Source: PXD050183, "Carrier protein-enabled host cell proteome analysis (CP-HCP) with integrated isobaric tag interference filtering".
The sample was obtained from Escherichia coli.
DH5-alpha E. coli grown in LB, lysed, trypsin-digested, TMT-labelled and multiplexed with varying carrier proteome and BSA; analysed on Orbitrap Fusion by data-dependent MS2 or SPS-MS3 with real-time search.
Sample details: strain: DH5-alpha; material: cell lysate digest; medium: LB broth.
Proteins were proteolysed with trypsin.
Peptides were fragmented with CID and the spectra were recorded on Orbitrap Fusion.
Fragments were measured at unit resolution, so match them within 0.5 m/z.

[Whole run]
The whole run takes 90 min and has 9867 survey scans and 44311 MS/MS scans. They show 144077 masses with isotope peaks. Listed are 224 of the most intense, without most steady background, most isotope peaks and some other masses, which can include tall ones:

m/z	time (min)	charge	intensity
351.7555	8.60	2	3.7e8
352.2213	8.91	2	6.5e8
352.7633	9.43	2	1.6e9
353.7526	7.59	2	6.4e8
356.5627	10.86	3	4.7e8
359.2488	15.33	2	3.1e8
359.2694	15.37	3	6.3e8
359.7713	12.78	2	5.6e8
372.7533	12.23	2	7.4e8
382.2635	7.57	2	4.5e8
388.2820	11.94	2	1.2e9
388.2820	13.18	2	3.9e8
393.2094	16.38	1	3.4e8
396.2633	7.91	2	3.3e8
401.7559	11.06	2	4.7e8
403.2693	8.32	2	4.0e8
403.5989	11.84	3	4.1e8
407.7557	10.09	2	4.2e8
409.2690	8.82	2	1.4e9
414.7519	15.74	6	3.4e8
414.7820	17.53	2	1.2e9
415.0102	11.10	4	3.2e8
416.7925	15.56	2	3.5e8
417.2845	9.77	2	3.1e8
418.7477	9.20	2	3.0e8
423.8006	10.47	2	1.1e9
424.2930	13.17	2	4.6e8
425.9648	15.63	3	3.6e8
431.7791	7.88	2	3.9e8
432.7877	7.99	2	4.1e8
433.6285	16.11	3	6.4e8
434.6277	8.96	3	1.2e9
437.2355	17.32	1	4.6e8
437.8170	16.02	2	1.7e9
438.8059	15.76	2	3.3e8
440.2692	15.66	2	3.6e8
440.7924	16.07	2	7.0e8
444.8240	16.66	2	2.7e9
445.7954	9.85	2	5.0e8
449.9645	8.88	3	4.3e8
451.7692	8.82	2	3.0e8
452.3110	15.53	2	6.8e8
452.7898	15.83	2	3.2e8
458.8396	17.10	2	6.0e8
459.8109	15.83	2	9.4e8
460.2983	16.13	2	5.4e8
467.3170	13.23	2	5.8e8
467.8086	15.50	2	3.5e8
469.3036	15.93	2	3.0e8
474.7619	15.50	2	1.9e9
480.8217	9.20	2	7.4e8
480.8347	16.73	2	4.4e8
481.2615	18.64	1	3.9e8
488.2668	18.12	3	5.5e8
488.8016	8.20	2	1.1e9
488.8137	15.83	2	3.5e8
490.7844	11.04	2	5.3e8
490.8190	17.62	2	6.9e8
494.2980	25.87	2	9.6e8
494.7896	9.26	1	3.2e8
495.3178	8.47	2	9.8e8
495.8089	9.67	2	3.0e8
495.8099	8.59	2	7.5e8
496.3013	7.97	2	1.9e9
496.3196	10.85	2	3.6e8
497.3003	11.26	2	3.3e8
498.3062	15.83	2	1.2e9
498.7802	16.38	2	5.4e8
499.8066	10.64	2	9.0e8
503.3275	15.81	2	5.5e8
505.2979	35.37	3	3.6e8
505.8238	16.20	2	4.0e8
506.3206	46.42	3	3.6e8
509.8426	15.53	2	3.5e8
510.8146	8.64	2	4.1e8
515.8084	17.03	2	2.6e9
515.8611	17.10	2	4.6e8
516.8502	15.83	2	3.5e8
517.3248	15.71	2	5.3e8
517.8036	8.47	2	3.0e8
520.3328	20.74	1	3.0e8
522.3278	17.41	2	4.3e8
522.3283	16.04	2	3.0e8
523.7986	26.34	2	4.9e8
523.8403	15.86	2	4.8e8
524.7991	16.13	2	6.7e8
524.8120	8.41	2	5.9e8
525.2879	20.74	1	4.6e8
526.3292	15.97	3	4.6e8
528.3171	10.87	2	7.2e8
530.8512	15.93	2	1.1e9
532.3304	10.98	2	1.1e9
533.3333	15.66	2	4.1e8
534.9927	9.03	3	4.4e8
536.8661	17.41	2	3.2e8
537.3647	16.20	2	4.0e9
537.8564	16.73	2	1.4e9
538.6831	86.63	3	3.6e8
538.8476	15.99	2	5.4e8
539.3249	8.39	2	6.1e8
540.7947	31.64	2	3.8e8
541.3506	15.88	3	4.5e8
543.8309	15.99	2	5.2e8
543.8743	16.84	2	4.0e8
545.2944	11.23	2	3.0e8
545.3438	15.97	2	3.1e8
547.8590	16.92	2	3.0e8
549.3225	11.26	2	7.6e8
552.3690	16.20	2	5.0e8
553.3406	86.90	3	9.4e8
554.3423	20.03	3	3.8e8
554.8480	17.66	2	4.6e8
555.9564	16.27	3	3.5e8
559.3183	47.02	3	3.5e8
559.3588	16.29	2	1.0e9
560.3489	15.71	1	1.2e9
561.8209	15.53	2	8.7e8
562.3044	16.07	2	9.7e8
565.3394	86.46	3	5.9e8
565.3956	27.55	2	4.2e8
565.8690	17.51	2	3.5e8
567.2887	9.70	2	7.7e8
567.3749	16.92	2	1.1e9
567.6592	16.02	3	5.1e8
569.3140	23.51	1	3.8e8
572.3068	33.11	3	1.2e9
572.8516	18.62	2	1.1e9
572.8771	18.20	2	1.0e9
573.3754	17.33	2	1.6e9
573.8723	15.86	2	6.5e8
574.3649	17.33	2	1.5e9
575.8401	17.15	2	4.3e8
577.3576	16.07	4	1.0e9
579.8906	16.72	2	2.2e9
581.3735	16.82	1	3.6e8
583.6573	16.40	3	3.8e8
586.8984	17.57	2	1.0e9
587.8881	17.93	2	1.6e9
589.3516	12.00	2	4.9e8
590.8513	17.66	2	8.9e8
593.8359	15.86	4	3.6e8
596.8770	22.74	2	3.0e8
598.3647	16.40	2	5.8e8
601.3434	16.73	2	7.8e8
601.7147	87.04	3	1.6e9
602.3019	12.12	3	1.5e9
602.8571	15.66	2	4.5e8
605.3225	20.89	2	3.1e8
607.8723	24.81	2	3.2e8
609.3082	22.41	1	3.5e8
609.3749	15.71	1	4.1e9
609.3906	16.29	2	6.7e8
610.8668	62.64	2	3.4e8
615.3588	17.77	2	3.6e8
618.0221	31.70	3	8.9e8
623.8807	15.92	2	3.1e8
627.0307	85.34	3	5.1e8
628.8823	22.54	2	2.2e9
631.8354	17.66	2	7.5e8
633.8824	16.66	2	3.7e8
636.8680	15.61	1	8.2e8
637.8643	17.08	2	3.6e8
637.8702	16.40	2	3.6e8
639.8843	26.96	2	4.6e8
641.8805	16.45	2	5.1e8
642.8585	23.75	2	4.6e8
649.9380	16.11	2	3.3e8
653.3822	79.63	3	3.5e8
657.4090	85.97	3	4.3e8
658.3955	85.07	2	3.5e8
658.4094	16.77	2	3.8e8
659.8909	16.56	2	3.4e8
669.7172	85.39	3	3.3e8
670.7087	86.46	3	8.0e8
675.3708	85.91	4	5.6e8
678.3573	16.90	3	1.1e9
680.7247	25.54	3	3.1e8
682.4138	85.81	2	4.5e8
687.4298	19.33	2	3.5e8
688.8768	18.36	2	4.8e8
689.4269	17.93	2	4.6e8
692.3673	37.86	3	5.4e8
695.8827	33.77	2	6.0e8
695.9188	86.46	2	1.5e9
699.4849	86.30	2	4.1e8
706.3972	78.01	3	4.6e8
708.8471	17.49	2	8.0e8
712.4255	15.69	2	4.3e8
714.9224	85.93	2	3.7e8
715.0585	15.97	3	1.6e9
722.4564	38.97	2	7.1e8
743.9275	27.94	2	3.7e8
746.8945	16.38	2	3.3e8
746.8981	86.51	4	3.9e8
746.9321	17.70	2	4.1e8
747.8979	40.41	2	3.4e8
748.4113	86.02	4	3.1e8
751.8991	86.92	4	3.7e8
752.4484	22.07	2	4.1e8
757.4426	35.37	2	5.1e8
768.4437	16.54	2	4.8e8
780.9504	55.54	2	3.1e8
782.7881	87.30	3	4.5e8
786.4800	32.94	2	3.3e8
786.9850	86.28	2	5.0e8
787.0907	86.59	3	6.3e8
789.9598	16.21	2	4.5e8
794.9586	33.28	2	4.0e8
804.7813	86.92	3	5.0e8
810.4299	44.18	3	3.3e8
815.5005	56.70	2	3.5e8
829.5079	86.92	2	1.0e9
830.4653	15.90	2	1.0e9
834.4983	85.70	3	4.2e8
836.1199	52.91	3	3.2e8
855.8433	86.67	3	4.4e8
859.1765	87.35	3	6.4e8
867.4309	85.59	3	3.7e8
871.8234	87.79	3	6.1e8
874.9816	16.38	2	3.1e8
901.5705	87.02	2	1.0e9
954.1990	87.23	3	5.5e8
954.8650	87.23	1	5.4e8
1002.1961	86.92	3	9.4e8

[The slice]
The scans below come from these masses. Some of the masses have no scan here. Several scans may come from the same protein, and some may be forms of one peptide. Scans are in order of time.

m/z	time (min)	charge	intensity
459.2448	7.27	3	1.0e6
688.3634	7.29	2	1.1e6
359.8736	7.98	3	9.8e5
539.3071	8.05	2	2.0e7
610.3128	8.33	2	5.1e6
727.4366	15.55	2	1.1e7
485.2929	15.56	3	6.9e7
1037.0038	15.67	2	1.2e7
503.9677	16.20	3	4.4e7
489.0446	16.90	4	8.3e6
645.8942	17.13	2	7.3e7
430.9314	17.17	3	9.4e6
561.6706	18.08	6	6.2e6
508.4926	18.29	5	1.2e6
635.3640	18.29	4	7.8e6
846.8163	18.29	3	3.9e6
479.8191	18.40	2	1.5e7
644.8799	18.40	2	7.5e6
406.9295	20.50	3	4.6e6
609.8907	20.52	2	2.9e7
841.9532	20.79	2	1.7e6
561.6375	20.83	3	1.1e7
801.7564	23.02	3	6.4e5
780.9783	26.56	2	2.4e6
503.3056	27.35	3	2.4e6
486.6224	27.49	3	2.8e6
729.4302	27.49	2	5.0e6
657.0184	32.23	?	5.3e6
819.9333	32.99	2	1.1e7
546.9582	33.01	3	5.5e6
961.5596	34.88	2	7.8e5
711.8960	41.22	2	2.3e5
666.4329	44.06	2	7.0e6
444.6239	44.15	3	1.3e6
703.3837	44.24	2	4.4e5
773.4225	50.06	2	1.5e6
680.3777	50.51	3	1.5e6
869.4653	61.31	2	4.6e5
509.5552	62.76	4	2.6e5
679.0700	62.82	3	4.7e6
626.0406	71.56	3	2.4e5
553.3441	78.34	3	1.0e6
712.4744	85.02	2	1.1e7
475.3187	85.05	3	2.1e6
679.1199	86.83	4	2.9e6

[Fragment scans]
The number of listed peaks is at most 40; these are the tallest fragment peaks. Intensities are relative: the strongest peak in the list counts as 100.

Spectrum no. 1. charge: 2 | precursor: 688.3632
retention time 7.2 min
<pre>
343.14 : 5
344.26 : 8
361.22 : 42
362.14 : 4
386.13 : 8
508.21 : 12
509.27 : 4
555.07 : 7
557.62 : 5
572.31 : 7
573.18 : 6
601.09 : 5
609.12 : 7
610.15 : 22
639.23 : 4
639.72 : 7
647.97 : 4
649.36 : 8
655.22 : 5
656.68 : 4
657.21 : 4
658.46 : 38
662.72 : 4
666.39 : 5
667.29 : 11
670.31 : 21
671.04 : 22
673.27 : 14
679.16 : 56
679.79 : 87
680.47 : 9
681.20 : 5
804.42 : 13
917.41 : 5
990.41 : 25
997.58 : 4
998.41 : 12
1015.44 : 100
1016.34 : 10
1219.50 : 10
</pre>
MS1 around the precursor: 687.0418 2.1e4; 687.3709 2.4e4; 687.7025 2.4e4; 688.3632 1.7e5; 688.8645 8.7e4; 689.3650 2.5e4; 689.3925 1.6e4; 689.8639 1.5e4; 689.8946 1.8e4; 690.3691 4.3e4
Suggested sequence: [TMT6plex]-RGESSGPDVSR 99%
Marked peaks:
| m/z | ion |
|---|---|
| 1015.44 | b8 |
| 679.79 | p-H2O(2+) |
| 361.22 | y3 |
| 990.41 | y10 |
| 804.42 | y8 |
| 508.21 | b8(2+) |
| 998.41 | b8-NH3 |
| 1016.34 | b8 iso1 |
| 386.13 | b1 |
| 572.31 | b3 |
| 343.14 | y3-H2O |
| 997.58 | b8-H2O |
| 362.14 | y3 iso1 |

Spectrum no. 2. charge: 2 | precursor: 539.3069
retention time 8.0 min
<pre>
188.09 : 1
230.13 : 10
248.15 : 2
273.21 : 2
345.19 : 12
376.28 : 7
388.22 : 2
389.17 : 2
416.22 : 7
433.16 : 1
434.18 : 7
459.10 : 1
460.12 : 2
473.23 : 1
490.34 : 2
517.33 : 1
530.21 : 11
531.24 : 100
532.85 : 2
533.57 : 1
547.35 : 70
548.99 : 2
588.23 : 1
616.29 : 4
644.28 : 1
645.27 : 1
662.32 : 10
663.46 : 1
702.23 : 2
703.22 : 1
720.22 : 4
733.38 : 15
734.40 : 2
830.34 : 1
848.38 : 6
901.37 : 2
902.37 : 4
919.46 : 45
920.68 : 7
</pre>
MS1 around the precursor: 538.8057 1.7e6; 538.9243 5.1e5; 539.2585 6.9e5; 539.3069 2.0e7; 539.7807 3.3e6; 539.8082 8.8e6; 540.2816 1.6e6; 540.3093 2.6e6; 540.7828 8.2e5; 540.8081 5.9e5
Suggested sequence: [TMT6plex]-DEGGGGK[TMT6plex] 90%
Marked peaks:
| m/z | ion |
|---|---|
| 531.24 | b3 |
| 547.35 | y4 |
| 733.38 | y6 |
| 345.19 | b1 |
| 416.22 | y2-NH3 |
| 376.28 | y1 |
| 702.23 | b6 |
| 490.34 | y3 |
| 734.40 | y6 iso1 |
| 588.23 | b4 |
| 703.22 | b6 iso1 |
| 645.27 | b5 |

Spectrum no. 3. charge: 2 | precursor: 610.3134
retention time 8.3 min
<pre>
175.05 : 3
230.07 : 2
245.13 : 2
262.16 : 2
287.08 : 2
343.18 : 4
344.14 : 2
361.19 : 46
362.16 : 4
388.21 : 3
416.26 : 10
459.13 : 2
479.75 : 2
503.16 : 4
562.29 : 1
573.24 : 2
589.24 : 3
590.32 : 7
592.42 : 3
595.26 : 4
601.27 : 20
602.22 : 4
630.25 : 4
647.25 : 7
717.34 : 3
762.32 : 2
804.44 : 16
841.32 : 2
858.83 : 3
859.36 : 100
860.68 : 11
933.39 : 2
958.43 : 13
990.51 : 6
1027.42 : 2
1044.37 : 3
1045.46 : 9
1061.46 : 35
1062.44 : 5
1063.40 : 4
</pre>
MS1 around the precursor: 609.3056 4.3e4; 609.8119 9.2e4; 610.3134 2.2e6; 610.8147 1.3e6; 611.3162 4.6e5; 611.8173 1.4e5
Relative to scan 1, this peptide measures about 156.10 Da lighter. The peaks in common include scan 1's y3 and y8. Moved by the same mass: scan 1's b3 to 416.26 (b2 here), b8 to 859.36 (b7 here).
Suggested sequence: [TMT6plex]-GESSGPDVSR 99%
Marked peaks:
| m/z | ion |
|---|---|
| 859.36 | b7 |
| 361.19 | y3 |
| 601.27 | p-H2O(2+) |
| 804.44 | y8 |
| 958.43 | b8 |
| 416.26 | b2 |
| 1045.46 | b9 |
| 590.32 | b4 |
| 647.25 | b5 |
| 630.25 | y6 |
| 503.16 | b3 |
| 362.16 | y3 iso1 |
| 343.18 | y3-H2O |
| 388.21 | a2 |
| 717.34 | y7 |
| 175.05 | y1 |
| 245.13 | y2-NH3 |
| 841.32 | b7-H2O |
| 573.24 | y5 |
| 1027.42 | b9-H2O |
| 933.39 | y9 |
| 262.16 | y2 |
| 562.29 | a4 |

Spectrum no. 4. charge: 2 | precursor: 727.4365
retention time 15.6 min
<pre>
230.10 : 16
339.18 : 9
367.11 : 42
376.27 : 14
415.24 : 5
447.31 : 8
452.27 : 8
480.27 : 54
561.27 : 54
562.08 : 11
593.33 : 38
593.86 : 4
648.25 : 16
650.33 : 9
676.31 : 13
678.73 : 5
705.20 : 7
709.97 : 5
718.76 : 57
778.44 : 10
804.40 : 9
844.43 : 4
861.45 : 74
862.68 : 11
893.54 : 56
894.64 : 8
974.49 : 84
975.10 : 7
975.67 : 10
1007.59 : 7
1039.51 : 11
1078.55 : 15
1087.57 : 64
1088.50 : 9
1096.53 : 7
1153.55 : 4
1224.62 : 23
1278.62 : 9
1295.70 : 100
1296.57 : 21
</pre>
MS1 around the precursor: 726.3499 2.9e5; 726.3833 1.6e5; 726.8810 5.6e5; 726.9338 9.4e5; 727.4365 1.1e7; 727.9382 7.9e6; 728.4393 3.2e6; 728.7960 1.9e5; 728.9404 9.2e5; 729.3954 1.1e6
Suggested sequence: [TMT6plex]-HIIGQDNAK[TMT6plex] 99%
Marked peaks:
| m/z | ion |
|---|---|
| 974.49 | y7 |
| 861.45 | y6 |
| 1087.57 | y8 |
| 718.76 | p-H2O(2+) |
| 893.54 | b6 |
| 561.27 | y3 |
| 480.27 | b2 |
| 367.11 | b1 |
| 593.33 | b3 |
| 1078.55 | b8 |
| 376.27 | y1 |
| 676.31 | y4 |
| 562.08 | y3 iso1 |
| 778.44 | b5 |
| 804.40 | y5 |
| 339.18 | a1 |
| 650.33 | b4 |
| 1088.50 | y8 iso1 |
| 452.27 | a2 |
| 447.31 | y2 |
| 894.64 | b6 iso1 |
| 1007.59 | b7 |
| 844.43 | y6-NH3 |

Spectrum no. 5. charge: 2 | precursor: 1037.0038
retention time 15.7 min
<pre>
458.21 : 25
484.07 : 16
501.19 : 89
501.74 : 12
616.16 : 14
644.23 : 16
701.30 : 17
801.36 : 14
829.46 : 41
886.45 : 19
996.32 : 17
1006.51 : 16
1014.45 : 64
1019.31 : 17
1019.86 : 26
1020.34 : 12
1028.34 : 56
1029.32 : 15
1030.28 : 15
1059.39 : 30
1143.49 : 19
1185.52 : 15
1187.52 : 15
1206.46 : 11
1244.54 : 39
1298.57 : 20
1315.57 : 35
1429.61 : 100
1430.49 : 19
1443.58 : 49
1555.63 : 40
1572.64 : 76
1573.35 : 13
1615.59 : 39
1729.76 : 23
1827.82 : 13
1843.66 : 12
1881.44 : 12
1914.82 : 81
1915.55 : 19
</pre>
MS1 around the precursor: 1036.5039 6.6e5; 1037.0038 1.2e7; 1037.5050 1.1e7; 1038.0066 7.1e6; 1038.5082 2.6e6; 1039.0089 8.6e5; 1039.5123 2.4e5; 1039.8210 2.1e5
Suggested sequence: [TMT6plex]-NNWGQTEQQQEPSAAR 99%
Marked peaks:
| m/z | ion |
|---|---|
| 1429.61 | y13 |
| 501.19 | y5 |
| 1572.64 | b11 |
| 1014.45 | y9 |
| 1028.34 | p-H2O(2+) |
| 1443.58 | b10 |
| 829.46 | b5 |
| 1555.63 | b11-NH3 |
| 1244.54 | y11 |
| 1615.59 | y14 |
| 1315.57 | b9 |
| 1059.39 | b7 |
| 458.21 | b2 |
| 1729.76 | y15 |
| 1298.57 | b9-NH3 |
| 1430.49 | y13 iso1 |
| 1143.49 | y10 |
| 886.45 | y8 |
| 701.30 | b4 |
| 644.23 | b3 |
| 1187.52 | b8 |
| 616.16 | a3 |
| 801.36 | a5 |
| 1827.82 | b14 |

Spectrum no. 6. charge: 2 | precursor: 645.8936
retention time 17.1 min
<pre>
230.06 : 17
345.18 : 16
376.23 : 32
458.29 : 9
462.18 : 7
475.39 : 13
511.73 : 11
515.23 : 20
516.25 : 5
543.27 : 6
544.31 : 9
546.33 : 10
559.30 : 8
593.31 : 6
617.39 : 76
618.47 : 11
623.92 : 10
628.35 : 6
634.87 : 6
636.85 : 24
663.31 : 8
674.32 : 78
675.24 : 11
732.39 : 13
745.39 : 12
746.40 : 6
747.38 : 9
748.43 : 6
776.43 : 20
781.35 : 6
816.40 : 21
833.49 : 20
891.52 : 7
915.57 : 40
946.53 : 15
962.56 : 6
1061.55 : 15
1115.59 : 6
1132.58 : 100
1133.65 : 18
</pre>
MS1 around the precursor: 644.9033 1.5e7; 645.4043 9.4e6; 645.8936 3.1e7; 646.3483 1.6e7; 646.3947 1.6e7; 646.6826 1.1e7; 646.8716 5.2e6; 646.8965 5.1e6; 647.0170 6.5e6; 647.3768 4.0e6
Suggested sequence: [TMT6plex]-DLTDAAVK[TMT6plex] 99%
Marked peaks:
| m/z | ion |
|---|---|
| 674.32 | b4 |
| 617.39 | y4 |
| 915.57 | b7 |
| 376.23 | y1 |
| 636.85 | p-H2O(2+) |
| 816.40 | b6 |
| 833.49 | y6 |
| 345.18 | b1 |
| 946.53 | y7 |
| 475.39 | y2 |
| 732.39 | y5 |
| 745.39 | b5 |
| 675.24 | b4 iso1 |
| 618.47 | y4 iso1 |
| 546.33 | y3 |
| 458.29 | b2 |
| 559.30 | b3 |
| 746.40 | b5 iso1 |

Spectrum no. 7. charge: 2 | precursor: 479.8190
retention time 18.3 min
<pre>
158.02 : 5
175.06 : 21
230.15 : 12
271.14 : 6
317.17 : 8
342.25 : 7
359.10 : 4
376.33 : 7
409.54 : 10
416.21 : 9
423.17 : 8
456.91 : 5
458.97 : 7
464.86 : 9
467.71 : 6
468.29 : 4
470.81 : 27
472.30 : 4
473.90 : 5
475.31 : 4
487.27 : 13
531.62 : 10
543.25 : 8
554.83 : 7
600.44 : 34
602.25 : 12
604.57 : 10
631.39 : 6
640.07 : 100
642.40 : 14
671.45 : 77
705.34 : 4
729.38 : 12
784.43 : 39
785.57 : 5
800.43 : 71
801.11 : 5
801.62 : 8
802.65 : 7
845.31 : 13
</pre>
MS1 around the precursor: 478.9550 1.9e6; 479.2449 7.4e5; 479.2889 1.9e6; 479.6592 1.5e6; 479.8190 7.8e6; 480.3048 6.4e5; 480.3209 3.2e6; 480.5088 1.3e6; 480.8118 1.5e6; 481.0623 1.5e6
Suggested sequence: [TMT6plex]-SVAIALR 99%
Marked peaks:
| m/z | ion |
|---|---|
| 671.45 | b5 |
| 784.43 | b6 |
| 600.44 | b4 |
| 470.81 | p-H2O(2+) |
| 175.06 | y1 |
| 642.40 | y6 |
| 487.27 | b3 |
| 416.21 | b2 |
| 543.25 | y5 |
| 317.17 | b1 |
| 342.25 | y3-NH3 |
| 271.14 | y2-NH3 |
| 785.57 | b6 iso1 |
| 158.02 | y1-NH3 |
| 359.10 | y3 |
| 472.30 | y4 |

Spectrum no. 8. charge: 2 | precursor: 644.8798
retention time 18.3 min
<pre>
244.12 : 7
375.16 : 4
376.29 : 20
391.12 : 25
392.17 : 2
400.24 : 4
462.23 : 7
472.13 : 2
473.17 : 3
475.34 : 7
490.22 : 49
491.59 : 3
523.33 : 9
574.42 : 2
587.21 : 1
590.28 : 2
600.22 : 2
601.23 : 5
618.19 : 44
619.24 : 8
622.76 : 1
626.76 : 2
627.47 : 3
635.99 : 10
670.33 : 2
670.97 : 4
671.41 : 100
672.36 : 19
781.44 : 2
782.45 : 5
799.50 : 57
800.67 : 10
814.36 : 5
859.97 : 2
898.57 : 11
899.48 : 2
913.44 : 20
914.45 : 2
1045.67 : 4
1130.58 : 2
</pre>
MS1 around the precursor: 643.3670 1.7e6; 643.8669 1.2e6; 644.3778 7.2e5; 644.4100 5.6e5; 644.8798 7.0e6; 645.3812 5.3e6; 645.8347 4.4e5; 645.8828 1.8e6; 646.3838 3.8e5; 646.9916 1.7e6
Suggested sequence: DQFVQPVVK[TMT6plex] 99%
Marked peaks:
| m/z | ion |
|---|---|
| 671.41 | y4 |
| 799.50 | y5 |
| 490.22 | b4 |
| 618.19 | b5 |
| 391.12 | b3 |
| 376.29 | y1 |
| 913.44 | b8 |
| 672.36 | y4 iso1 |
| 898.57 | y6 |
| 800.67 | y5 iso1 |
| 635.99 | p-H2O(2+) |
| 523.33 | y7(2+) |
| 619.24 | b5 iso1 |
| 475.34 | y2 |
| 462.23 | a4 |
| 244.12 | b2 |
| 814.36 | b7 |
| 782.45 | y5-NH3 |
| 601.23 | b5-NH3 |
| 400.24 | y5(2+) |
| 1045.67 | y7 |
| 473.17 | b4-NH3 |
| 574.42 | y3 |
| 914.45 | b8 iso1 |
| 600.22 | b5-H2O |
| 392.17 | b3 iso1 |
| 899.48 | y6 iso1 |

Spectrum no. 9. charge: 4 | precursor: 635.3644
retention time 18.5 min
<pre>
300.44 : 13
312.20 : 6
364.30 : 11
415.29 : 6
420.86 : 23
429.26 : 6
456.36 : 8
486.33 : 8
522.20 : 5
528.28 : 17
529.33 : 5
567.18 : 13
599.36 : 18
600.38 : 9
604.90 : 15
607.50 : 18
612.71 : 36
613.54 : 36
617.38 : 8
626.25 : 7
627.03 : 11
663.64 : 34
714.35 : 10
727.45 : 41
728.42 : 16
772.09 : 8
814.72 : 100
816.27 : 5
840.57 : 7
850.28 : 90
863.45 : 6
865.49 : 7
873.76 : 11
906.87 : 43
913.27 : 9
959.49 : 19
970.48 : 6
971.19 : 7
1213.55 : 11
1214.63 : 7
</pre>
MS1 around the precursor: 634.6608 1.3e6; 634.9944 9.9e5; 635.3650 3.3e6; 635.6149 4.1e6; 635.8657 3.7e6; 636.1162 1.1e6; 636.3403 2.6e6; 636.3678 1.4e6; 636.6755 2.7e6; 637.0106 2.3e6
Suggested sequence: [TMT6plex]-AQVAQIAGK[TMT6plex]PSSEVSMIHAR 99%
Marked peaks:
| m/z | ion |
|---|---|
| 814.72 | y13(2+) |
| 850.28 | y14(2+) |
| 906.87 | y15(2+) |
| 727.45 | b5 |
| 663.64 | b9(2+) |
| 420.86 | b6(2+) |
| 599.36 | b4 |
| 607.50 | y11(2+) |
| 528.28 | b3 |
| 728.42 | b5 iso1 |
| 604.90 | y15(3+) |
| 567.18 | y14(3+) |
| 300.44 | b4(2+) |
| 1213.55 | y11 |
| 364.30 | b5(2+) |
| 714.35 | y6 |
| 600.38 | b4 iso1 |
| 913.27 | b14(2+) |
| 456.36 | b7(2+) |
| 1214.63 | y11 iso1 |
| 840.57 | b6 |
| 970.48 | y16(2+) |
| 429.26 | b2 |
| 863.45 | b13(2+) |
| 529.33 | b3 iso1 |

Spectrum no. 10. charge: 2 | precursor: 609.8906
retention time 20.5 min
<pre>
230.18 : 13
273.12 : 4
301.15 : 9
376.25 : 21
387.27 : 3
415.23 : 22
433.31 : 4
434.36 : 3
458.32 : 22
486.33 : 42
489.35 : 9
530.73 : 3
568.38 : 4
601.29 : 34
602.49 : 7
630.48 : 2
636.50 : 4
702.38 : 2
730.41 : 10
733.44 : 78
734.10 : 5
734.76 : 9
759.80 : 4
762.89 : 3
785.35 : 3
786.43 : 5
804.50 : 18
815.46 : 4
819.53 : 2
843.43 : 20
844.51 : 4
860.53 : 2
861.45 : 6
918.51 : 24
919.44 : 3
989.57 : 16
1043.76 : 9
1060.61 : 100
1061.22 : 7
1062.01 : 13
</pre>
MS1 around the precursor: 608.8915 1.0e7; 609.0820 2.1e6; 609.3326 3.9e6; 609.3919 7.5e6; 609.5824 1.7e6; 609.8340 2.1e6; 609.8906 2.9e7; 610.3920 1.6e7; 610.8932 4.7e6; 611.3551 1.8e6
Suggested sequence: [TMT6plex]-ANAPFIK[TMT6plex] 99%
Marked peaks:
| m/z | ion |
|---|---|
| 733.44 | y4 |
| 486.33 | b3 |
| 601.29 | p-H2O(2+) |
| 918.51 | y6 |
| 415.23 | b2 |
| 458.32 | a3 |
| 376.25 | y1 |
| 843.43 | b6 |
| 804.50 | y5 |
| 730.41 | b5 |
| 301.15 | b1 |
| 489.35 | y2 |
| 786.43 | y5-H2O |
| 273.12 | a1 |
| 815.46 | a6 |
| 844.51 | b6 iso1 |
| 636.50 | y3 |
| 387.27 | a2 |
| 919.44 | y6 iso1 |
| 702.38 | a5 |

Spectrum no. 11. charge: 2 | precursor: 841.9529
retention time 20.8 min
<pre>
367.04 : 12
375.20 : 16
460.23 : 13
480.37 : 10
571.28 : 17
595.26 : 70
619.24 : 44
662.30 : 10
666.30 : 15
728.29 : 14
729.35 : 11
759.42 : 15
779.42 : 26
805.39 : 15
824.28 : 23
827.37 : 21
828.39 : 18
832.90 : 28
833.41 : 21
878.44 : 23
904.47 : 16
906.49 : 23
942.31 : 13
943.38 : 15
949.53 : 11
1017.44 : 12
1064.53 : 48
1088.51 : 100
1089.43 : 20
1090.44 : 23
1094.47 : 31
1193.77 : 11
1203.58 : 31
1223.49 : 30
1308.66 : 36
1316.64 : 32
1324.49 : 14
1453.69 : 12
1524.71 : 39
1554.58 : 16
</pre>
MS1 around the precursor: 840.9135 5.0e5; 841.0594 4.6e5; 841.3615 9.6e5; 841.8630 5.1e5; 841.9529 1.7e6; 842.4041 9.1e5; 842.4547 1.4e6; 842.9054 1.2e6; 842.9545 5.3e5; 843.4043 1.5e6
Suggested sequence: [TMT6plex]-HLDALVADEDLSR 99%
Marked peaks:
| m/z | ion |
|---|---|
| 1088.51 | y10 |
| 595.26 | b3 |
| 1064.53 | b8 |
| 619.24 | y5 |
| 1308.66 | b10 |
| 1316.64 | y12 |
| 1203.58 | y11 |
| 832.90 | p-H2O(2+) |
| 779.42 | b5 |
| 878.44 | b6 |
| 1089.43 | y10 iso1 |
| 375.20 | y3 |
| 904.47 | y8 |
| 805.39 | y7 |
| 666.30 | b4 |
| 1017.44 | y9 |
| 949.53 | b7 |
| 480.37 | b2 |

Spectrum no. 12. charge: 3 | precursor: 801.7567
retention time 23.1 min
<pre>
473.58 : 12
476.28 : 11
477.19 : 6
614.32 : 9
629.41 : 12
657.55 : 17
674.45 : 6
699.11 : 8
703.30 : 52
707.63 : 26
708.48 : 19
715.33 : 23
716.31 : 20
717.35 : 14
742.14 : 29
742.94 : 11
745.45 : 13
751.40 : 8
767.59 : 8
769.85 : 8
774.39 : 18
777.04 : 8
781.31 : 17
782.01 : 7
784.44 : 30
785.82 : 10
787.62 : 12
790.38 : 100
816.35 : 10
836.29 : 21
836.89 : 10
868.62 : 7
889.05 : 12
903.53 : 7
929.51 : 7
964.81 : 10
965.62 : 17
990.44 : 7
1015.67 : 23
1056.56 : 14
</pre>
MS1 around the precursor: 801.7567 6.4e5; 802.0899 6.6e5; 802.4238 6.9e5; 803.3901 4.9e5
Suggested sequence: [TMT6plex]-LEAAWQQQQTSSTPAATVTR 90%
Marked peaks:
| m/z | ion |
|---|---|
| 707.63 | b10(2+) |
| 715.33 | y7 |
| 1056.56 | b7 |
| 476.28 | y4 |
| 816.35 | y8 |
| 964.81 | b16(2+) |
| 614.32 | b4 |
| 990.44 | y10 |
| 903.53 | y9 |
| 674.45 | y13(2+) |

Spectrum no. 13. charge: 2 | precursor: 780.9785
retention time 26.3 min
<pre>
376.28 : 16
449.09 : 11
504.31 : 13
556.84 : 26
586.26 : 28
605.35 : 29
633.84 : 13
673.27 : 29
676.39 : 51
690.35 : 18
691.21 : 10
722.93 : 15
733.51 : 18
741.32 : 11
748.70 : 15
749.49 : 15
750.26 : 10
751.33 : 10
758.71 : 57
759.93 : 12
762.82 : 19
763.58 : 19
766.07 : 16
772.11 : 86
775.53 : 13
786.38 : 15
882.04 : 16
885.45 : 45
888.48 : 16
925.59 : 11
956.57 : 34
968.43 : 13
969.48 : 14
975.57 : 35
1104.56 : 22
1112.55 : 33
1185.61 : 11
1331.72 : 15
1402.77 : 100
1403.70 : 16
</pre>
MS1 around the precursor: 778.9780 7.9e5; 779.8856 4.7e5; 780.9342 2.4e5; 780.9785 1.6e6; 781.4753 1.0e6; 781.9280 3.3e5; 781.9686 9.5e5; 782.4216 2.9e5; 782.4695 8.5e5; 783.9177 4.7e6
Suggested sequence: [TMT6plex]-GGIESIVATQK[TMT6plex] 99%
Marked peaks:
| m/z | ion |
|---|---|
| 772.11 | p-H2O(2+) |
| 676.39 | y4 |
| 885.45 | b7 |
| 975.57 | y7 |
| 956.57 | b8 |
| 605.35 | y3 |
| 673.27 | b5 |
| 586.26 | b4 |
| 1104.56 | y8 |
| 888.48 | y6 |
| 376.28 | y1 |
| 786.38 | b6 |
| 504.31 | y2 |
| 775.53 | y5 |
| 1185.61 | b10 |

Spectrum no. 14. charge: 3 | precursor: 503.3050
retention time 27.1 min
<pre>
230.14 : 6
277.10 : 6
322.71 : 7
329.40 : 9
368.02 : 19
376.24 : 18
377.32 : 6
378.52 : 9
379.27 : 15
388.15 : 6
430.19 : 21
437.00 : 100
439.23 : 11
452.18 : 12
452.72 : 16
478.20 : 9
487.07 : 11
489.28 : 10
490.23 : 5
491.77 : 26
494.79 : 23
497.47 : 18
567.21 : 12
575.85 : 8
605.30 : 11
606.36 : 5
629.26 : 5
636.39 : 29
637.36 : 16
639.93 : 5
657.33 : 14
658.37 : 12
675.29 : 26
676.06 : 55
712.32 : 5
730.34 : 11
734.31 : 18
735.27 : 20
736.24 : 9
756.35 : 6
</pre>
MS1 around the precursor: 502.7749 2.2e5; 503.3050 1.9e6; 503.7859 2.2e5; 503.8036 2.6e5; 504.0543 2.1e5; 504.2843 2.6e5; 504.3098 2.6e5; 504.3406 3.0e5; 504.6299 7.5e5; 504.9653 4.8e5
Suggested sequence: unidentified

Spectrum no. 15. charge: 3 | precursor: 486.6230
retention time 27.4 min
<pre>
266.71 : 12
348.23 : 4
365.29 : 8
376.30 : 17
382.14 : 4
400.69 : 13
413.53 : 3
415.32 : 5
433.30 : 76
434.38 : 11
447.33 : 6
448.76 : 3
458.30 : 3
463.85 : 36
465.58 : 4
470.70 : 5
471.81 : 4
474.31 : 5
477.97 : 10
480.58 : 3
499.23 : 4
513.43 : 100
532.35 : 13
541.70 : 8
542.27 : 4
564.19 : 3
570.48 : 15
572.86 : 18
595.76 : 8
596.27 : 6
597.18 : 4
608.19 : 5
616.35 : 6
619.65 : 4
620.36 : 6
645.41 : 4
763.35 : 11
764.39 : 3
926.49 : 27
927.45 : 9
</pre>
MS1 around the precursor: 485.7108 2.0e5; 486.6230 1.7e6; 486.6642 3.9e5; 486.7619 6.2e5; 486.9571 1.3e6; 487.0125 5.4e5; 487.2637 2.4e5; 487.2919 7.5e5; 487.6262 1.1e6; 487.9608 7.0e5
Suggested sequence: [TMT6plex]-FTEVGYVGK[TMT6plex] 99%
Marked peaks:
| m/z | ion |
|---|---|
| 513.43 | b7(2+) |
| 433.30 | y2 |
| 463.85 | b6(2+) |
| 926.49 | b6 |
| 376.30 | y1 |
| 532.35 | y3 |
| 266.71 | y3(2+) |
| 763.35 | b5 |
| 434.38 | y2 iso1 |
| 927.45 | b6 iso1 |
| 415.32 | y2-H2O |
| 382.14 | b5(2+) |
| 348.23 | y4(2+) |
| 764.39 | b5 iso1 |

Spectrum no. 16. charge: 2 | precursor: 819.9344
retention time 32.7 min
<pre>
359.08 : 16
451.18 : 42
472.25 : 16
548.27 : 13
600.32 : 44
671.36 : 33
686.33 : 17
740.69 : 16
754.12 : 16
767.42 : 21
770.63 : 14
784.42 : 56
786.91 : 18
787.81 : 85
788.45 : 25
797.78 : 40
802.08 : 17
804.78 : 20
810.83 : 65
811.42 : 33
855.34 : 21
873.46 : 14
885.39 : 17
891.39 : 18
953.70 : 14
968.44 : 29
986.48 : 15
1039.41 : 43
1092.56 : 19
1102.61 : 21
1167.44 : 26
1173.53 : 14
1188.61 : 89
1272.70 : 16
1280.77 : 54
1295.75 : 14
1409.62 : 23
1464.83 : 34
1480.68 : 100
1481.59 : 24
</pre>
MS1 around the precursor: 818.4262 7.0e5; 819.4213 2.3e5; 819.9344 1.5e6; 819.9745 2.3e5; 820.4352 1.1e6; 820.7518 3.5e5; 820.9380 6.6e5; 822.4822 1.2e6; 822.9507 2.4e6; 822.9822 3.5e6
Suggested sequence: [TMT6plex]-ELQALTTSDFER 99%
Marked peaks:
| m/z | ion |
|---|---|
| 1188.61 | b9 |
| 810.83 | p-H2O(2+) |
| 784.42 | b5 |
| 1280.77 | y11 |
| 600.32 | b3 |
| 1039.41 | y9 |
| 451.18 | y3 |
| 1464.83 | b11 |
| 671.36 | b4 |
| 968.44 | y8 |
| 1167.44 | y10 |
| 767.42 | b5-NH3 |
| 855.34 | y7 |
| 885.39 | b6 |
| 472.25 | b2 |
| 359.08 | b1 |
| 986.48 | b7 |
| 548.27 | y4-H2O |

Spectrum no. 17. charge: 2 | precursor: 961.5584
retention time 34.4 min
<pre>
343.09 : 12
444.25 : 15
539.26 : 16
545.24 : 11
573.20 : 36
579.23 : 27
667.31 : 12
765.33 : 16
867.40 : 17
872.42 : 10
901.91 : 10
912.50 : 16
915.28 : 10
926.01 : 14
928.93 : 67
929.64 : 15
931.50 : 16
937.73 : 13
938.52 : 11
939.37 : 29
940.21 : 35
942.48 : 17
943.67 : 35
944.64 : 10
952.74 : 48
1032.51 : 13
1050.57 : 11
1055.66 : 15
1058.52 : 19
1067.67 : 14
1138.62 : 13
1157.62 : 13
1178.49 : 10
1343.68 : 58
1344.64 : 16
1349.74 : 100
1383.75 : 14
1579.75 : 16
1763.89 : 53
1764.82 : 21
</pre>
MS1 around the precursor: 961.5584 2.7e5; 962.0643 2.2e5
Suggested sequence: [TMT6plex]-LTEPNASITVQYK[TMT6plex] 99%
Marked peaks:
| m/z | ion |
|---|---|
| 1349.74 | y10 |
| 952.74 | p-H2O(2+) |
| 573.20 | b3 |
| 942.48 | b7 |
| 867.40 | y5 |
| 1579.75 | y12 |
| 539.26 | y2 |
| 444.25 | b2 |
| 1055.66 | b8 |
| 1383.75 | b11 |
| 1067.67 | y7 |
| 1138.62 | y8 |
| 667.31 | y3 |
| 343.09 | b1 |
| 1050.57 | y7-NH3 |
| 545.24 | a3 |

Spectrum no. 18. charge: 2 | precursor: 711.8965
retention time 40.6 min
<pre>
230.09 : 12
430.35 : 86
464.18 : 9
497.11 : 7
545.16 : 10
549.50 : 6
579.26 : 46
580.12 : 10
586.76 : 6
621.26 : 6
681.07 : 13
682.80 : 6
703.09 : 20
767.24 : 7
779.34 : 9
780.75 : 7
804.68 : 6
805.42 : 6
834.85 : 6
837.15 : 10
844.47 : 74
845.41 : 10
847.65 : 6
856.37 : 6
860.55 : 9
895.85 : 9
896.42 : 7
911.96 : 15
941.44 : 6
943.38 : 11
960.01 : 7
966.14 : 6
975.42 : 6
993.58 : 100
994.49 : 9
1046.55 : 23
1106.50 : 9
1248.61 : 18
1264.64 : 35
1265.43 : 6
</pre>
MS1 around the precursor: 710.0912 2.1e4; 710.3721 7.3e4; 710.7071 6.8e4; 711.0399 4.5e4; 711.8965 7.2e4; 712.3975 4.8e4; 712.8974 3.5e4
Suggested sequence: [TMT6plex]-FSDVTVDLAAR 99%
Marked peaks:
| m/z | ion |
|---|---|
| 993.58 | b7 |
| 430.35 | y4 |
| 844.47 | y8 |
| 579.26 | b3 |
| 1046.55 | y10 |
| 703.09 | p-H2O(2+) |
| 1248.61 | b10 |
| 580.12 | b3 iso1 |
| 845.41 | y8 iso1 |
| 545.16 | y5 |
| 994.49 | b7 iso1 |
| 1106.50 | b8 |
| 860.55 | b6-H2O |
| 779.34 | b5 |
| 464.18 | b2 |
| 941.44 | y9-H2O |
| 975.42 | b7-H2O |

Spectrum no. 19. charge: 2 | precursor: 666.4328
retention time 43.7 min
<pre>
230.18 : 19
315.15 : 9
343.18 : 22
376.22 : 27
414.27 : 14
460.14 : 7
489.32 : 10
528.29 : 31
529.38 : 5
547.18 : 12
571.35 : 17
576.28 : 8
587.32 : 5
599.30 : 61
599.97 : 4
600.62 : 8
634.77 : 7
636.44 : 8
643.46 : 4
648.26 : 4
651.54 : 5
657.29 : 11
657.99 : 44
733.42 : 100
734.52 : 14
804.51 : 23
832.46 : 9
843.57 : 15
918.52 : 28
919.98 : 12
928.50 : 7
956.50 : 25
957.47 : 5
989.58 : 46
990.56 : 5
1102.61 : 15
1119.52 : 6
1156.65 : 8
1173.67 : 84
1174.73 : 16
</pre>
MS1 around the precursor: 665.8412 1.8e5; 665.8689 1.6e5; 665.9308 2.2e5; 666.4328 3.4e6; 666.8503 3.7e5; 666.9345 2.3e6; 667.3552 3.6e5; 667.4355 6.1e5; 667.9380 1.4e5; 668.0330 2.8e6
Against scan 10, this peptide measures about 113.08 Da heavier. Recurring here: that scan's y1, y2, y3, y4, y5 and y6. Shifted by that mass: that scan's b1 to 414.27 (b2 here), b2 to 528.29 (b3 here), b3 to 599.30 (b4 here), b5 to 843.57 (b6 here), b6 to 956.50 (b7 here).
Suggested sequence: [TMT6plex]-LANAPFIK[TMT6plex] 99%
Marked peaks:
| m/z | ion |
|---|---|
| 733.42 | y4 |
| 599.30 | b4 |
| 989.58 | y7 |
| 528.29 | b3 |
| 918.52 | y6 |
| 376.22 | y1 |
| 956.50 | b7 |
| 804.51 | y5 |
| 343.18 | b1 |
| 571.35 | a4 |
| 843.57 | b6 |
| 414.27 | b2 |
| 734.52 | y4 iso1 |
| 657.29 | p-H2O(2+) |
| 489.32 | y2 |
| 315.15 | a1 |
| 636.44 | y3 |
| 928.50 | a7 |
| 529.38 | b3 iso1 |
| 990.56 | y7 iso1 |
| 957.47 | b7 iso1 |

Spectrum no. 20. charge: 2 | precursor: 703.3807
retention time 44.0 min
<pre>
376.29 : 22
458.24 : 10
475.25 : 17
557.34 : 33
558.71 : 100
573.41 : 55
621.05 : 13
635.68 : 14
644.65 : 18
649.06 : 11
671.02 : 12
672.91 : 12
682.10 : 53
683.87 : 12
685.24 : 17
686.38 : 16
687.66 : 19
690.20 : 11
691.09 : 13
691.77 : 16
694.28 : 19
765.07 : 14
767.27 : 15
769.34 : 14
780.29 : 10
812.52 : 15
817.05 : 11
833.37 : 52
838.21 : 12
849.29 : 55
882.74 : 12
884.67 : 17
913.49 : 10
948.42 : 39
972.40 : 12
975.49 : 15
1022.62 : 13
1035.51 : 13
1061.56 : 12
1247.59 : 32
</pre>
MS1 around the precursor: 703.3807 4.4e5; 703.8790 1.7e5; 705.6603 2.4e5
Suggested sequence: [TMT6plex]-DLDFEVPVSR 99%
Marked peaks:
| m/z | ion |
|---|---|
| 573.41 | b3 |
| 849.29 | b5 |
| 833.37 | y7 |
| 948.42 | y8 |
| 557.34 | y5 |
| 694.28 | p-H2O(2+) |
| 1061.56 | y9 |
| 458.24 | y4 or b2 |

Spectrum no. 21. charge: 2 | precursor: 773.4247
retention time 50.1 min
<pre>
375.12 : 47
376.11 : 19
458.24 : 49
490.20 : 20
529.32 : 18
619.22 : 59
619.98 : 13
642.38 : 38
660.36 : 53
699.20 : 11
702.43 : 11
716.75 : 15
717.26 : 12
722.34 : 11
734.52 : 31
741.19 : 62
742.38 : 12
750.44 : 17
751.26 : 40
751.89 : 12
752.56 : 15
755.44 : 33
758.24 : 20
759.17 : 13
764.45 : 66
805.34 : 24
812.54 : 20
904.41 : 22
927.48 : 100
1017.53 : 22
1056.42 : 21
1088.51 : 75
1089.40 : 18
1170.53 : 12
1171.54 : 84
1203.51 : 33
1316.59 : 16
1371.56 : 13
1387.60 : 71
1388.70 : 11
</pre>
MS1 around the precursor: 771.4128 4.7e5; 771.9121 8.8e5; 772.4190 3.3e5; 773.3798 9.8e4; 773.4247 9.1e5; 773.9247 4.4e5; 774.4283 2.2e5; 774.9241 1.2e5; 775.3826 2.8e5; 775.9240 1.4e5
Relative to scan 11, the neutral mass is about 137.06 Da lighter. Shared peaks include scan 11's y3, y5, y7, y8, y9, y10 and y11. Shifted by that mass: that scan's b3 to 458.24 (b2 here), b4 to 529.32 (b3 here), b5 to 642.38 (b4 here), b7 to 812.54 (b6 here), b8 to 927.48 (b7 here).
Suggested sequence: [TMT6plex]-LDALVADEDLSR 99%
Marked peaks:
| m/z | ion |
|---|---|
| 927.48 | b7 |
| 1171.54 | b9 |
| 1088.51 | y10 |
| 764.45 | p-H2O(2+) |
| 619.22 | y5 |
| 458.24 | b2 |
| 375.12 | y3 |
| 642.38 | b4 |
| 1203.51 | y11 |
| 805.34 | y7 |
| 904.41 | y8 |
| 1017.53 | y9 |
| 1056.42 | b8 |
| 490.20 | y4 |
| 812.54 | b6 |
| 1089.40 | y10 iso1 |
| 529.32 | b3 |
| 1371.56 | b11 |
| 717.26 | y6-NH3 |

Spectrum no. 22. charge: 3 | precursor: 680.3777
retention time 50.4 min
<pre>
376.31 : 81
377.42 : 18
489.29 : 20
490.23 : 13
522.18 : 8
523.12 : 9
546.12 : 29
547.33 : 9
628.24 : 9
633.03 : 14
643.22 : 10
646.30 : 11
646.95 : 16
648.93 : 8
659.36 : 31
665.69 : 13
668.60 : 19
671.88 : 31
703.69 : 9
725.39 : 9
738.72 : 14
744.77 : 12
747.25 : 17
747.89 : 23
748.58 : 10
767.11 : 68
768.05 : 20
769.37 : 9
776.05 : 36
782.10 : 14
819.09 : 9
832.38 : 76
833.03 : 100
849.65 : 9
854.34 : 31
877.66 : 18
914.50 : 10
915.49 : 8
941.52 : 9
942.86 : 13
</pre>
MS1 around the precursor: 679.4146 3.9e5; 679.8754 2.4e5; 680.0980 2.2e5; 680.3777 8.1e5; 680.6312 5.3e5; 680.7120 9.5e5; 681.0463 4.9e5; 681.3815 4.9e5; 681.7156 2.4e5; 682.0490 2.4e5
Suggested sequence: [TMT6plex]-ATEGVNIEFTDSGIK[TMT6plex] 99%
Marked peaks:
| m/z | ion |
|---|---|
| 376.31 | y1 |
| 832.38 | b14(2+) |
| 776.05 | b13(2+) |
| 546.12 | y3 |
| 489.29 | y2 |
| 377.42 | y1 iso1 |
| 747.25 | b12(2+) |
| 646.30 | b10(2+) |
| 914.50 | b7 |
| 703.69 | b11(2+) |
| 522.18 | b8(2+) |

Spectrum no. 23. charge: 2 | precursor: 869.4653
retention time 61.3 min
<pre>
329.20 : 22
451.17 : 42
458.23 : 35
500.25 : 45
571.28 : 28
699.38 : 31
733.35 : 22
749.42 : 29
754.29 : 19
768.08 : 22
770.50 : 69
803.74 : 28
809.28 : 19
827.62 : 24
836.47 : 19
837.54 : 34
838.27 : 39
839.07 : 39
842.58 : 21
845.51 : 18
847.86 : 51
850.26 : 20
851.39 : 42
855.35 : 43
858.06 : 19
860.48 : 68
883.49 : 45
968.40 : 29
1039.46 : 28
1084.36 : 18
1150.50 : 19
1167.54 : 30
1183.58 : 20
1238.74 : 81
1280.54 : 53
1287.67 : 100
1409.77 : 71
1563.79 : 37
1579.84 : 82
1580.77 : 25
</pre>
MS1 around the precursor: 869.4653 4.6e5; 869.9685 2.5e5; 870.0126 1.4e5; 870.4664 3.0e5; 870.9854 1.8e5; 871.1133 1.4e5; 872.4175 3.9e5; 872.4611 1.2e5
Compared with scan 16, this peptide measures about 99.06 Da heavier. Shared peaks include scan 16's y3, y7, y8, y9, y10 and y11. Moved by the same mass: that scan's b1 to 458.23 (b2 here), b2 to 571.28 (b3 here), b3 to 699.38 (b4 here), b4 to 770.50 (b5 here), b5 to 883.49 (b6 here).
Suggested sequence: [TMT6plex]-VELQALTTSDFER 99%
Marked peaks:
| m/z | ion |
|---|---|
| 1287.67 | b10 |
| 1409.77 | y12 |
| 770.50 | b5 |
| 860.48 | p-H2O(2+) |
| 1280.54 | y11 |
| 883.49 | b6 |
| 855.35 | y7 |
| 451.17 | y3 |
| 838.27 | y7-NH3 |
| 1563.79 | b12 |
| 458.23 | b2 |
| 699.38 | b4 |
| 1167.54 | y10 |
| 968.40 | y8 |
| 1039.46 | y9 |
| 571.28 | b3 |
| 329.20 | b1 |
| 1150.50 | y10-NH3 |
| 754.29 | y6 |

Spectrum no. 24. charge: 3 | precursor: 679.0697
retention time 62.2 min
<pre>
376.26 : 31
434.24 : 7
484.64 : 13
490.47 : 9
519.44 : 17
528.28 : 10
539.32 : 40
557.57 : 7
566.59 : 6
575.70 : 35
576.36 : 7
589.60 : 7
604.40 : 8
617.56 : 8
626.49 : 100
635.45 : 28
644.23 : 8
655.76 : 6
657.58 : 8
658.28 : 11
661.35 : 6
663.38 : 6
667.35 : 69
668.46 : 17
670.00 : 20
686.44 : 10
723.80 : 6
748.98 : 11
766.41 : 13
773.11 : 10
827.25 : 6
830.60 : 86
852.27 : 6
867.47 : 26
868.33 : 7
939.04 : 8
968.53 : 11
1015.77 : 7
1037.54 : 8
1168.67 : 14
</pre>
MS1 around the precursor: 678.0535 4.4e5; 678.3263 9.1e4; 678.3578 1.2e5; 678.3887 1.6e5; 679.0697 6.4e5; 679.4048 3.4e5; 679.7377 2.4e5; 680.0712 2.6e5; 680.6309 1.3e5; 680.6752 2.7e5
Against scan 17, this peptide measures about 113.09 Da heavier. Shared peaks include scan 17's y2, y3 and y5. Shifted by that mass: that scan's b3 to 686.44 (b4 here), b8 to 1168.67 (b9 here).
Suggested sequence: [TMT6plex]-ILTEPNASITVQYK[TMT6plex] 99%
Marked peaks:
| m/z | ion |
|---|---|
| 626.49 | b10-H2O(2+) or y9(2+) |
| 830.60 | b13(2+) |
| 667.35 | y3 |
| 539.32 | y2 |
| 575.70 | b9-H2O(2+) |
| 376.26 | y1 |
| 635.45 | b10(2+) |
| 867.47 | y5 |
| 668.46 | y3 iso1 |
| 519.44 | b8-H2O(2+) |
| 1168.67 | b9 |
| 484.64 | b7(2+) |
| 766.41 | y4 |
| 748.98 | b12(2+) |
| 968.53 | b7 |
| 686.44 | b4 |
| 528.28 | b8(2+) |
| 1037.54 | b8-H2O |
| 434.24 | y5(2+) |
| 868.33 | y5 iso1 |

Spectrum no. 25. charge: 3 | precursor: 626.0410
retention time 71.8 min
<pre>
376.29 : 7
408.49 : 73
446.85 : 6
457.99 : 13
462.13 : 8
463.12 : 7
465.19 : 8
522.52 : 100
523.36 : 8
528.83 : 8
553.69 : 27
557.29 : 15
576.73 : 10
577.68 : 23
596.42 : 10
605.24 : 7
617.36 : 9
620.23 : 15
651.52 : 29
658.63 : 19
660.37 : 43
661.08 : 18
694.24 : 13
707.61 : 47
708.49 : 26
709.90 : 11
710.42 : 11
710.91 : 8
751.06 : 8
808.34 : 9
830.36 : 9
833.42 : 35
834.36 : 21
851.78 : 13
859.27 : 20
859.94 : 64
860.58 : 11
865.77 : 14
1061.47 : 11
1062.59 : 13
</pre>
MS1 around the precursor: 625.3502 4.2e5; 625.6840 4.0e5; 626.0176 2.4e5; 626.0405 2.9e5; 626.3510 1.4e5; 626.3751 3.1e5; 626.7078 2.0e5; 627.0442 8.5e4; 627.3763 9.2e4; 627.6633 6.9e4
Against scan 20, the neutral mass is about 470.35 Da heavier. Shared peaks include scan 20's y5, y7 and y9.
Suggested sequence: [TMT6plex]-LK[TMT6plex]DLDFEVPVSR 99%
Marked peaks:
| m/z | ion |
|---|---|
| 522.52 | b5(2+) |
| 408.49 | b3(2+) |
| 660.37 | b7(2+) |
| 833.42 | y7 |
| 651.52 | b7-H2O(2+) |
| 834.36 | y7 iso1 |
| 620.23 | p-H2O(3+) |
| 557.29 | y5 |
| 457.99 | y4 |
| 851.78 | b11(2+) |
| 709.90 | b8(2+) |
| 1061.47 | y9 |
| 808.34 | b10(2+) |

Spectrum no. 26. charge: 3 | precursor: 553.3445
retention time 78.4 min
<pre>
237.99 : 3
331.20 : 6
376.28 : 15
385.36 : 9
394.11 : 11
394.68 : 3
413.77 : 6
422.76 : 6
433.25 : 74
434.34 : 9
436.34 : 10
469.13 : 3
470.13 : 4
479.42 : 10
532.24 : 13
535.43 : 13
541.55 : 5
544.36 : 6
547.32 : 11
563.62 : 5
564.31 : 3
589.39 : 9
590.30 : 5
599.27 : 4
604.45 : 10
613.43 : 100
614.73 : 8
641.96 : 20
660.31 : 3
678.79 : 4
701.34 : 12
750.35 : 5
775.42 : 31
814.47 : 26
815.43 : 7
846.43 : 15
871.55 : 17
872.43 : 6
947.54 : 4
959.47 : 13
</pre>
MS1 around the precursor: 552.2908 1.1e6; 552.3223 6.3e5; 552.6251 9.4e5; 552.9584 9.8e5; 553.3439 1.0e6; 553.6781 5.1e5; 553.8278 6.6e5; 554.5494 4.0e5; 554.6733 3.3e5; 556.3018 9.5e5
Suggested sequence: [TMT6plex]-NILMIGPTGVGK[TMT6plex] 99%
Marked peaks:
| m/z | ion |
|---|---|
| 613.43 | b10(2+) |
| 433.25 | y2 |
| 814.47 | b5 |
| 641.96 | b11(2+) |
| 871.55 | b6 |
| 376.28 | y1 |
| 532.24 | y3 |
| 535.43 | b8(2+) |
| 701.34 | b4 |
| 547.32 | p-H2O(3+) |
| 394.11 | y6(2+) |
| 479.42 | y8(2+) |
| 436.34 | b6(2+) |
| 604.45 | b10-H2O(2+) |
| 385.36 | y6-H2O(2+) |
| 589.39 | y4 |
| 434.34 | y2 iso1 |
| 815.43 | b5 iso1 |
| 413.77 | y7-H2O(2+) |
| 872.43 | b6 iso1 |
| 422.76 | y7(2+) |

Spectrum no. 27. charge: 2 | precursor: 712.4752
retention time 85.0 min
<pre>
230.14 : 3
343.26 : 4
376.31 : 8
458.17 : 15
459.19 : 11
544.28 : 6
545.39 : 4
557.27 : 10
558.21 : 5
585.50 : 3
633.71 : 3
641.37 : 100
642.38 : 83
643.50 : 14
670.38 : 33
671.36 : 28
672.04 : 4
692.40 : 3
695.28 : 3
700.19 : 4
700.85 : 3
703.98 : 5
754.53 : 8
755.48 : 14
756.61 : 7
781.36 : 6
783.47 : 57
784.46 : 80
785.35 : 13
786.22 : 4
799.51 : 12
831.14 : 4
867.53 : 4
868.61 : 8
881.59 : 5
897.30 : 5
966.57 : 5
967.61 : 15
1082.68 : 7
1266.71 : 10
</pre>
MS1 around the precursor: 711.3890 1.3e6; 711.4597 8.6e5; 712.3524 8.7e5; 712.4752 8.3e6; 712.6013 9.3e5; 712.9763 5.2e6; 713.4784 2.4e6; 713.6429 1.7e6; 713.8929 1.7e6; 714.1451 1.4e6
Suggested sequence: [TMT6plex]-LDVLIPPAK[TMT6plex] 99%
Marked peaks:
| m/z | ion |
|---|---|
| 641.37 | y4 |
| 783.47 | b5 |
| 670.38 | b4 |
| 458.17 | b2 |
| 755.48 | a5 |
| 557.27 | b3 |
| 754.53 | y5 |
| 376.31 | y1 |
| 544.28 | y3 |
| 966.57 | y7 |
| 867.53 | y6 |
| 343.26 | b1 |

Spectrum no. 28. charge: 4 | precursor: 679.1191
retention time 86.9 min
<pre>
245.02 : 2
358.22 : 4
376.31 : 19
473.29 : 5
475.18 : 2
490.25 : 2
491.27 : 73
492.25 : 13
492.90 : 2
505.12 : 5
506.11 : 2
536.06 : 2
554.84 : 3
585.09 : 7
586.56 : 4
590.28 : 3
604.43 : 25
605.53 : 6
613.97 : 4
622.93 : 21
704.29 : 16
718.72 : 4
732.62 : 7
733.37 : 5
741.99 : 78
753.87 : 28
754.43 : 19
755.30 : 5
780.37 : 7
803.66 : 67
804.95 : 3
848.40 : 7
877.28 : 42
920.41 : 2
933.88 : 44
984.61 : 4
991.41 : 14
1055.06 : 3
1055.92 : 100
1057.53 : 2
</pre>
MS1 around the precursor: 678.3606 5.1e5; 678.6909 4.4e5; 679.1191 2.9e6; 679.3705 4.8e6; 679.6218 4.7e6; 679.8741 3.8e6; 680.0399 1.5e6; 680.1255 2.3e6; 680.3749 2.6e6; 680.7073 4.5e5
Suggested sequence: [TMT6plex]-QDAIDAVEQHGIVFIDEIDK[TMT6plex] 99%
Marked peaks:
| m/z | ion |
|---|---|
| 1055.92 | b17(2+) |
| 491.27 | y2 |
| 803.66 | b13(2+) |
| 933.88 | b15(2+) |
| 877.28 | b14(2+) |
| 753.87 | b12(2+) |
| 604.43 | y3 |
| 376.31 | y1 |
| 991.41 | b16(2+) |
| 492.25 | y2 iso1 |
| 848.40 | y5 |
| 605.53 | y3 iso1 |
| 733.37 | y4 |
| 554.84 | y7(2+) |

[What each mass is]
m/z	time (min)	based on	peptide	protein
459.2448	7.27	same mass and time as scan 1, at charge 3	[TMT6plex]-RGESSGPDVSR	hslU
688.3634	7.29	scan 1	[TMT6plex]-RGESSGPDVSR	hslU
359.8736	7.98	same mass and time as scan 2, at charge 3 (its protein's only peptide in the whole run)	[TMT6plex]-DEGGGGK[TMT6plex]	Phage tail protein (A0A0H3JJ66) (rests on one peptide)
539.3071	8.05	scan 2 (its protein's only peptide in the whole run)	[TMT6plex]-DEGGGGK[TMT6plex]	Phage tail protein (A0A0H3JJ66) (rests on one peptide)
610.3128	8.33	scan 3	[TMT6plex]-GESSGPDVSR	hslU
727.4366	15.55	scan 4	[TMT6plex]-HIIGQDNAK[TMT6plex]	hslU
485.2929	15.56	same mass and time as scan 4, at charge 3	[TMT6plex]-HIIGQDNAK[TMT6plex]	hslU
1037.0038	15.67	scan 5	[TMT6plex]-NNWGQTEQQQEPSAAR	hslU
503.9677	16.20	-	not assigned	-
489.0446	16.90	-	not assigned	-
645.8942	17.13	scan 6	[TMT6plex]-DLTDAAVK[TMT6plex]	hslU
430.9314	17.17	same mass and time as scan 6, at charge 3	[TMT6plex]-DLTDAAVK[TMT6plex]	hslU
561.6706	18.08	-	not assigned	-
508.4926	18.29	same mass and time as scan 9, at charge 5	[TMT6plex]-AQVAQIAGK[TMT6plex]PSSEVSMIHAR	osmE
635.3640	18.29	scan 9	[TMT6plex]-AQVAQIAGK[TMT6plex]PSSEVSMIHAR	osmE
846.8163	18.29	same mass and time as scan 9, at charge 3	[TMT6plex]-AQVAQIAGK[TMT6plex]PSSEVSMIHAR	osmE
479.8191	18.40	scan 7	[TMT6plex]-SVAIALR	hslU
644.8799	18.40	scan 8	DQFVQPVVK[TMT6plex]	osmE
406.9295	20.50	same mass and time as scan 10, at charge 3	[TMT6plex]-ANAPFIK[TMT6plex]	hslU
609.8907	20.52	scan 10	[TMT6plex]-ANAPFIK[TMT6plex]	hslU
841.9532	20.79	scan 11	[TMT6plex]-HLDALVADEDLSR	hslU
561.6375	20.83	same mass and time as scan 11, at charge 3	[TMT6plex]-HLDALVADEDLSR	hslU
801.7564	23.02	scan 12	[TMT6plex]-LEAAWQQQQTSSTPAATVTR	ypdB
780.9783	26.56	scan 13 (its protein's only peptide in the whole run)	[TMT6plex]-GGIESIVATQK[TMT6plex]	rph (rests on one peptide)
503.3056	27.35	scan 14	not assigned	-
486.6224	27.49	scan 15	[TMT6plex]-FTEVGYVGK[TMT6plex]	hslU
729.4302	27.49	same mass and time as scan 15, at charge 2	[TMT6plex]-FTEVGYVGK[TMT6plex]	hslU
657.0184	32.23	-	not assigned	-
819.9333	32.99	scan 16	[TMT6plex]-ELQALTTSDFER	hslU
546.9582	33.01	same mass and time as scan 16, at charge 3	[TMT6plex]-ELQALTTSDFER	hslU
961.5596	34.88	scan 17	[TMT6plex]-LTEPNASITVQYK[TMT6plex]	hslU
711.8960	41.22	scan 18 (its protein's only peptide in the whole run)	[TMT6plex]-FSDVTVDLAAR	kdpE (rests on one peptide)
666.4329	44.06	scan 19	[TMT6plex]-LANAPFIK[TMT6plex]	hslU
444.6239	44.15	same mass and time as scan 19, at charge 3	[TMT6plex]-LANAPFIK[TMT6plex]	hslU
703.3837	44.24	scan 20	[TMT6plex]-DLDFEVPVSR	ypdB
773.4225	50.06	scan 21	[TMT6plex]-LDALVADEDLSR	hslU
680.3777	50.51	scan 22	[TMT6plex]-ATEGVNIEFTDSGIK[TMT6plex]	hslU
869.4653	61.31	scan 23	[TMT6plex]-VELQALTTSDFER	hslU
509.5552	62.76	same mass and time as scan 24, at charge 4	[TMT6plex]-ILTEPNASITVQYK[TMT6plex]	hslU
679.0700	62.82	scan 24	[TMT6plex]-ILTEPNASITVQYK[TMT6plex]	hslU
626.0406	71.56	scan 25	[TMT6plex]-LK[TMT6plex]DLDFEVPVSR	ypdB
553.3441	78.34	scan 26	[TMT6plex]-NILMIGPTGVGK[TMT6plex]	hslU
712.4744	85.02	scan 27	[TMT6plex]-LDVLIPPAK[TMT6plex]	hslU
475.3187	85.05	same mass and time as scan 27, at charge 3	[TMT6plex]-LDVLIPPAK[TMT6plex]	hslU
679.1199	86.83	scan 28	[TMT6plex]-QDAIDAVEQHGIVFIDEIDK[TMT6plex]	hslU

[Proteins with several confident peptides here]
- Scans 1, 3, 4, 5, 6, 7, 10, 11, 15, 16, 17, 19, 21, 22, 23, 24, 26, 27 and 28: 19 peptides of ATP-dependent protease ATPase subunit HslU (hslU, P0A6H6). These scans cover residues 16-24, 26-32, 52-63, 73-80, 86-94, 102-109, 132-156, 241-260, 264-274, 330-356, 360-374 and 428-440 of its 443 residues.
- Scans 8 and 9: 2 peptides of Osmotically-inducible putative lipoprotein OsmE (osmE, P0ADB2). These scans cover residues 29-37 and 46-65 of its 112 residues.
- Scans 12, 20 and 25: 3 peptides of Transcriptional regulatory protein YpdB (ypdB, P0AE40). These scans cover residues 115-134 and 221-232 of its 244 residues.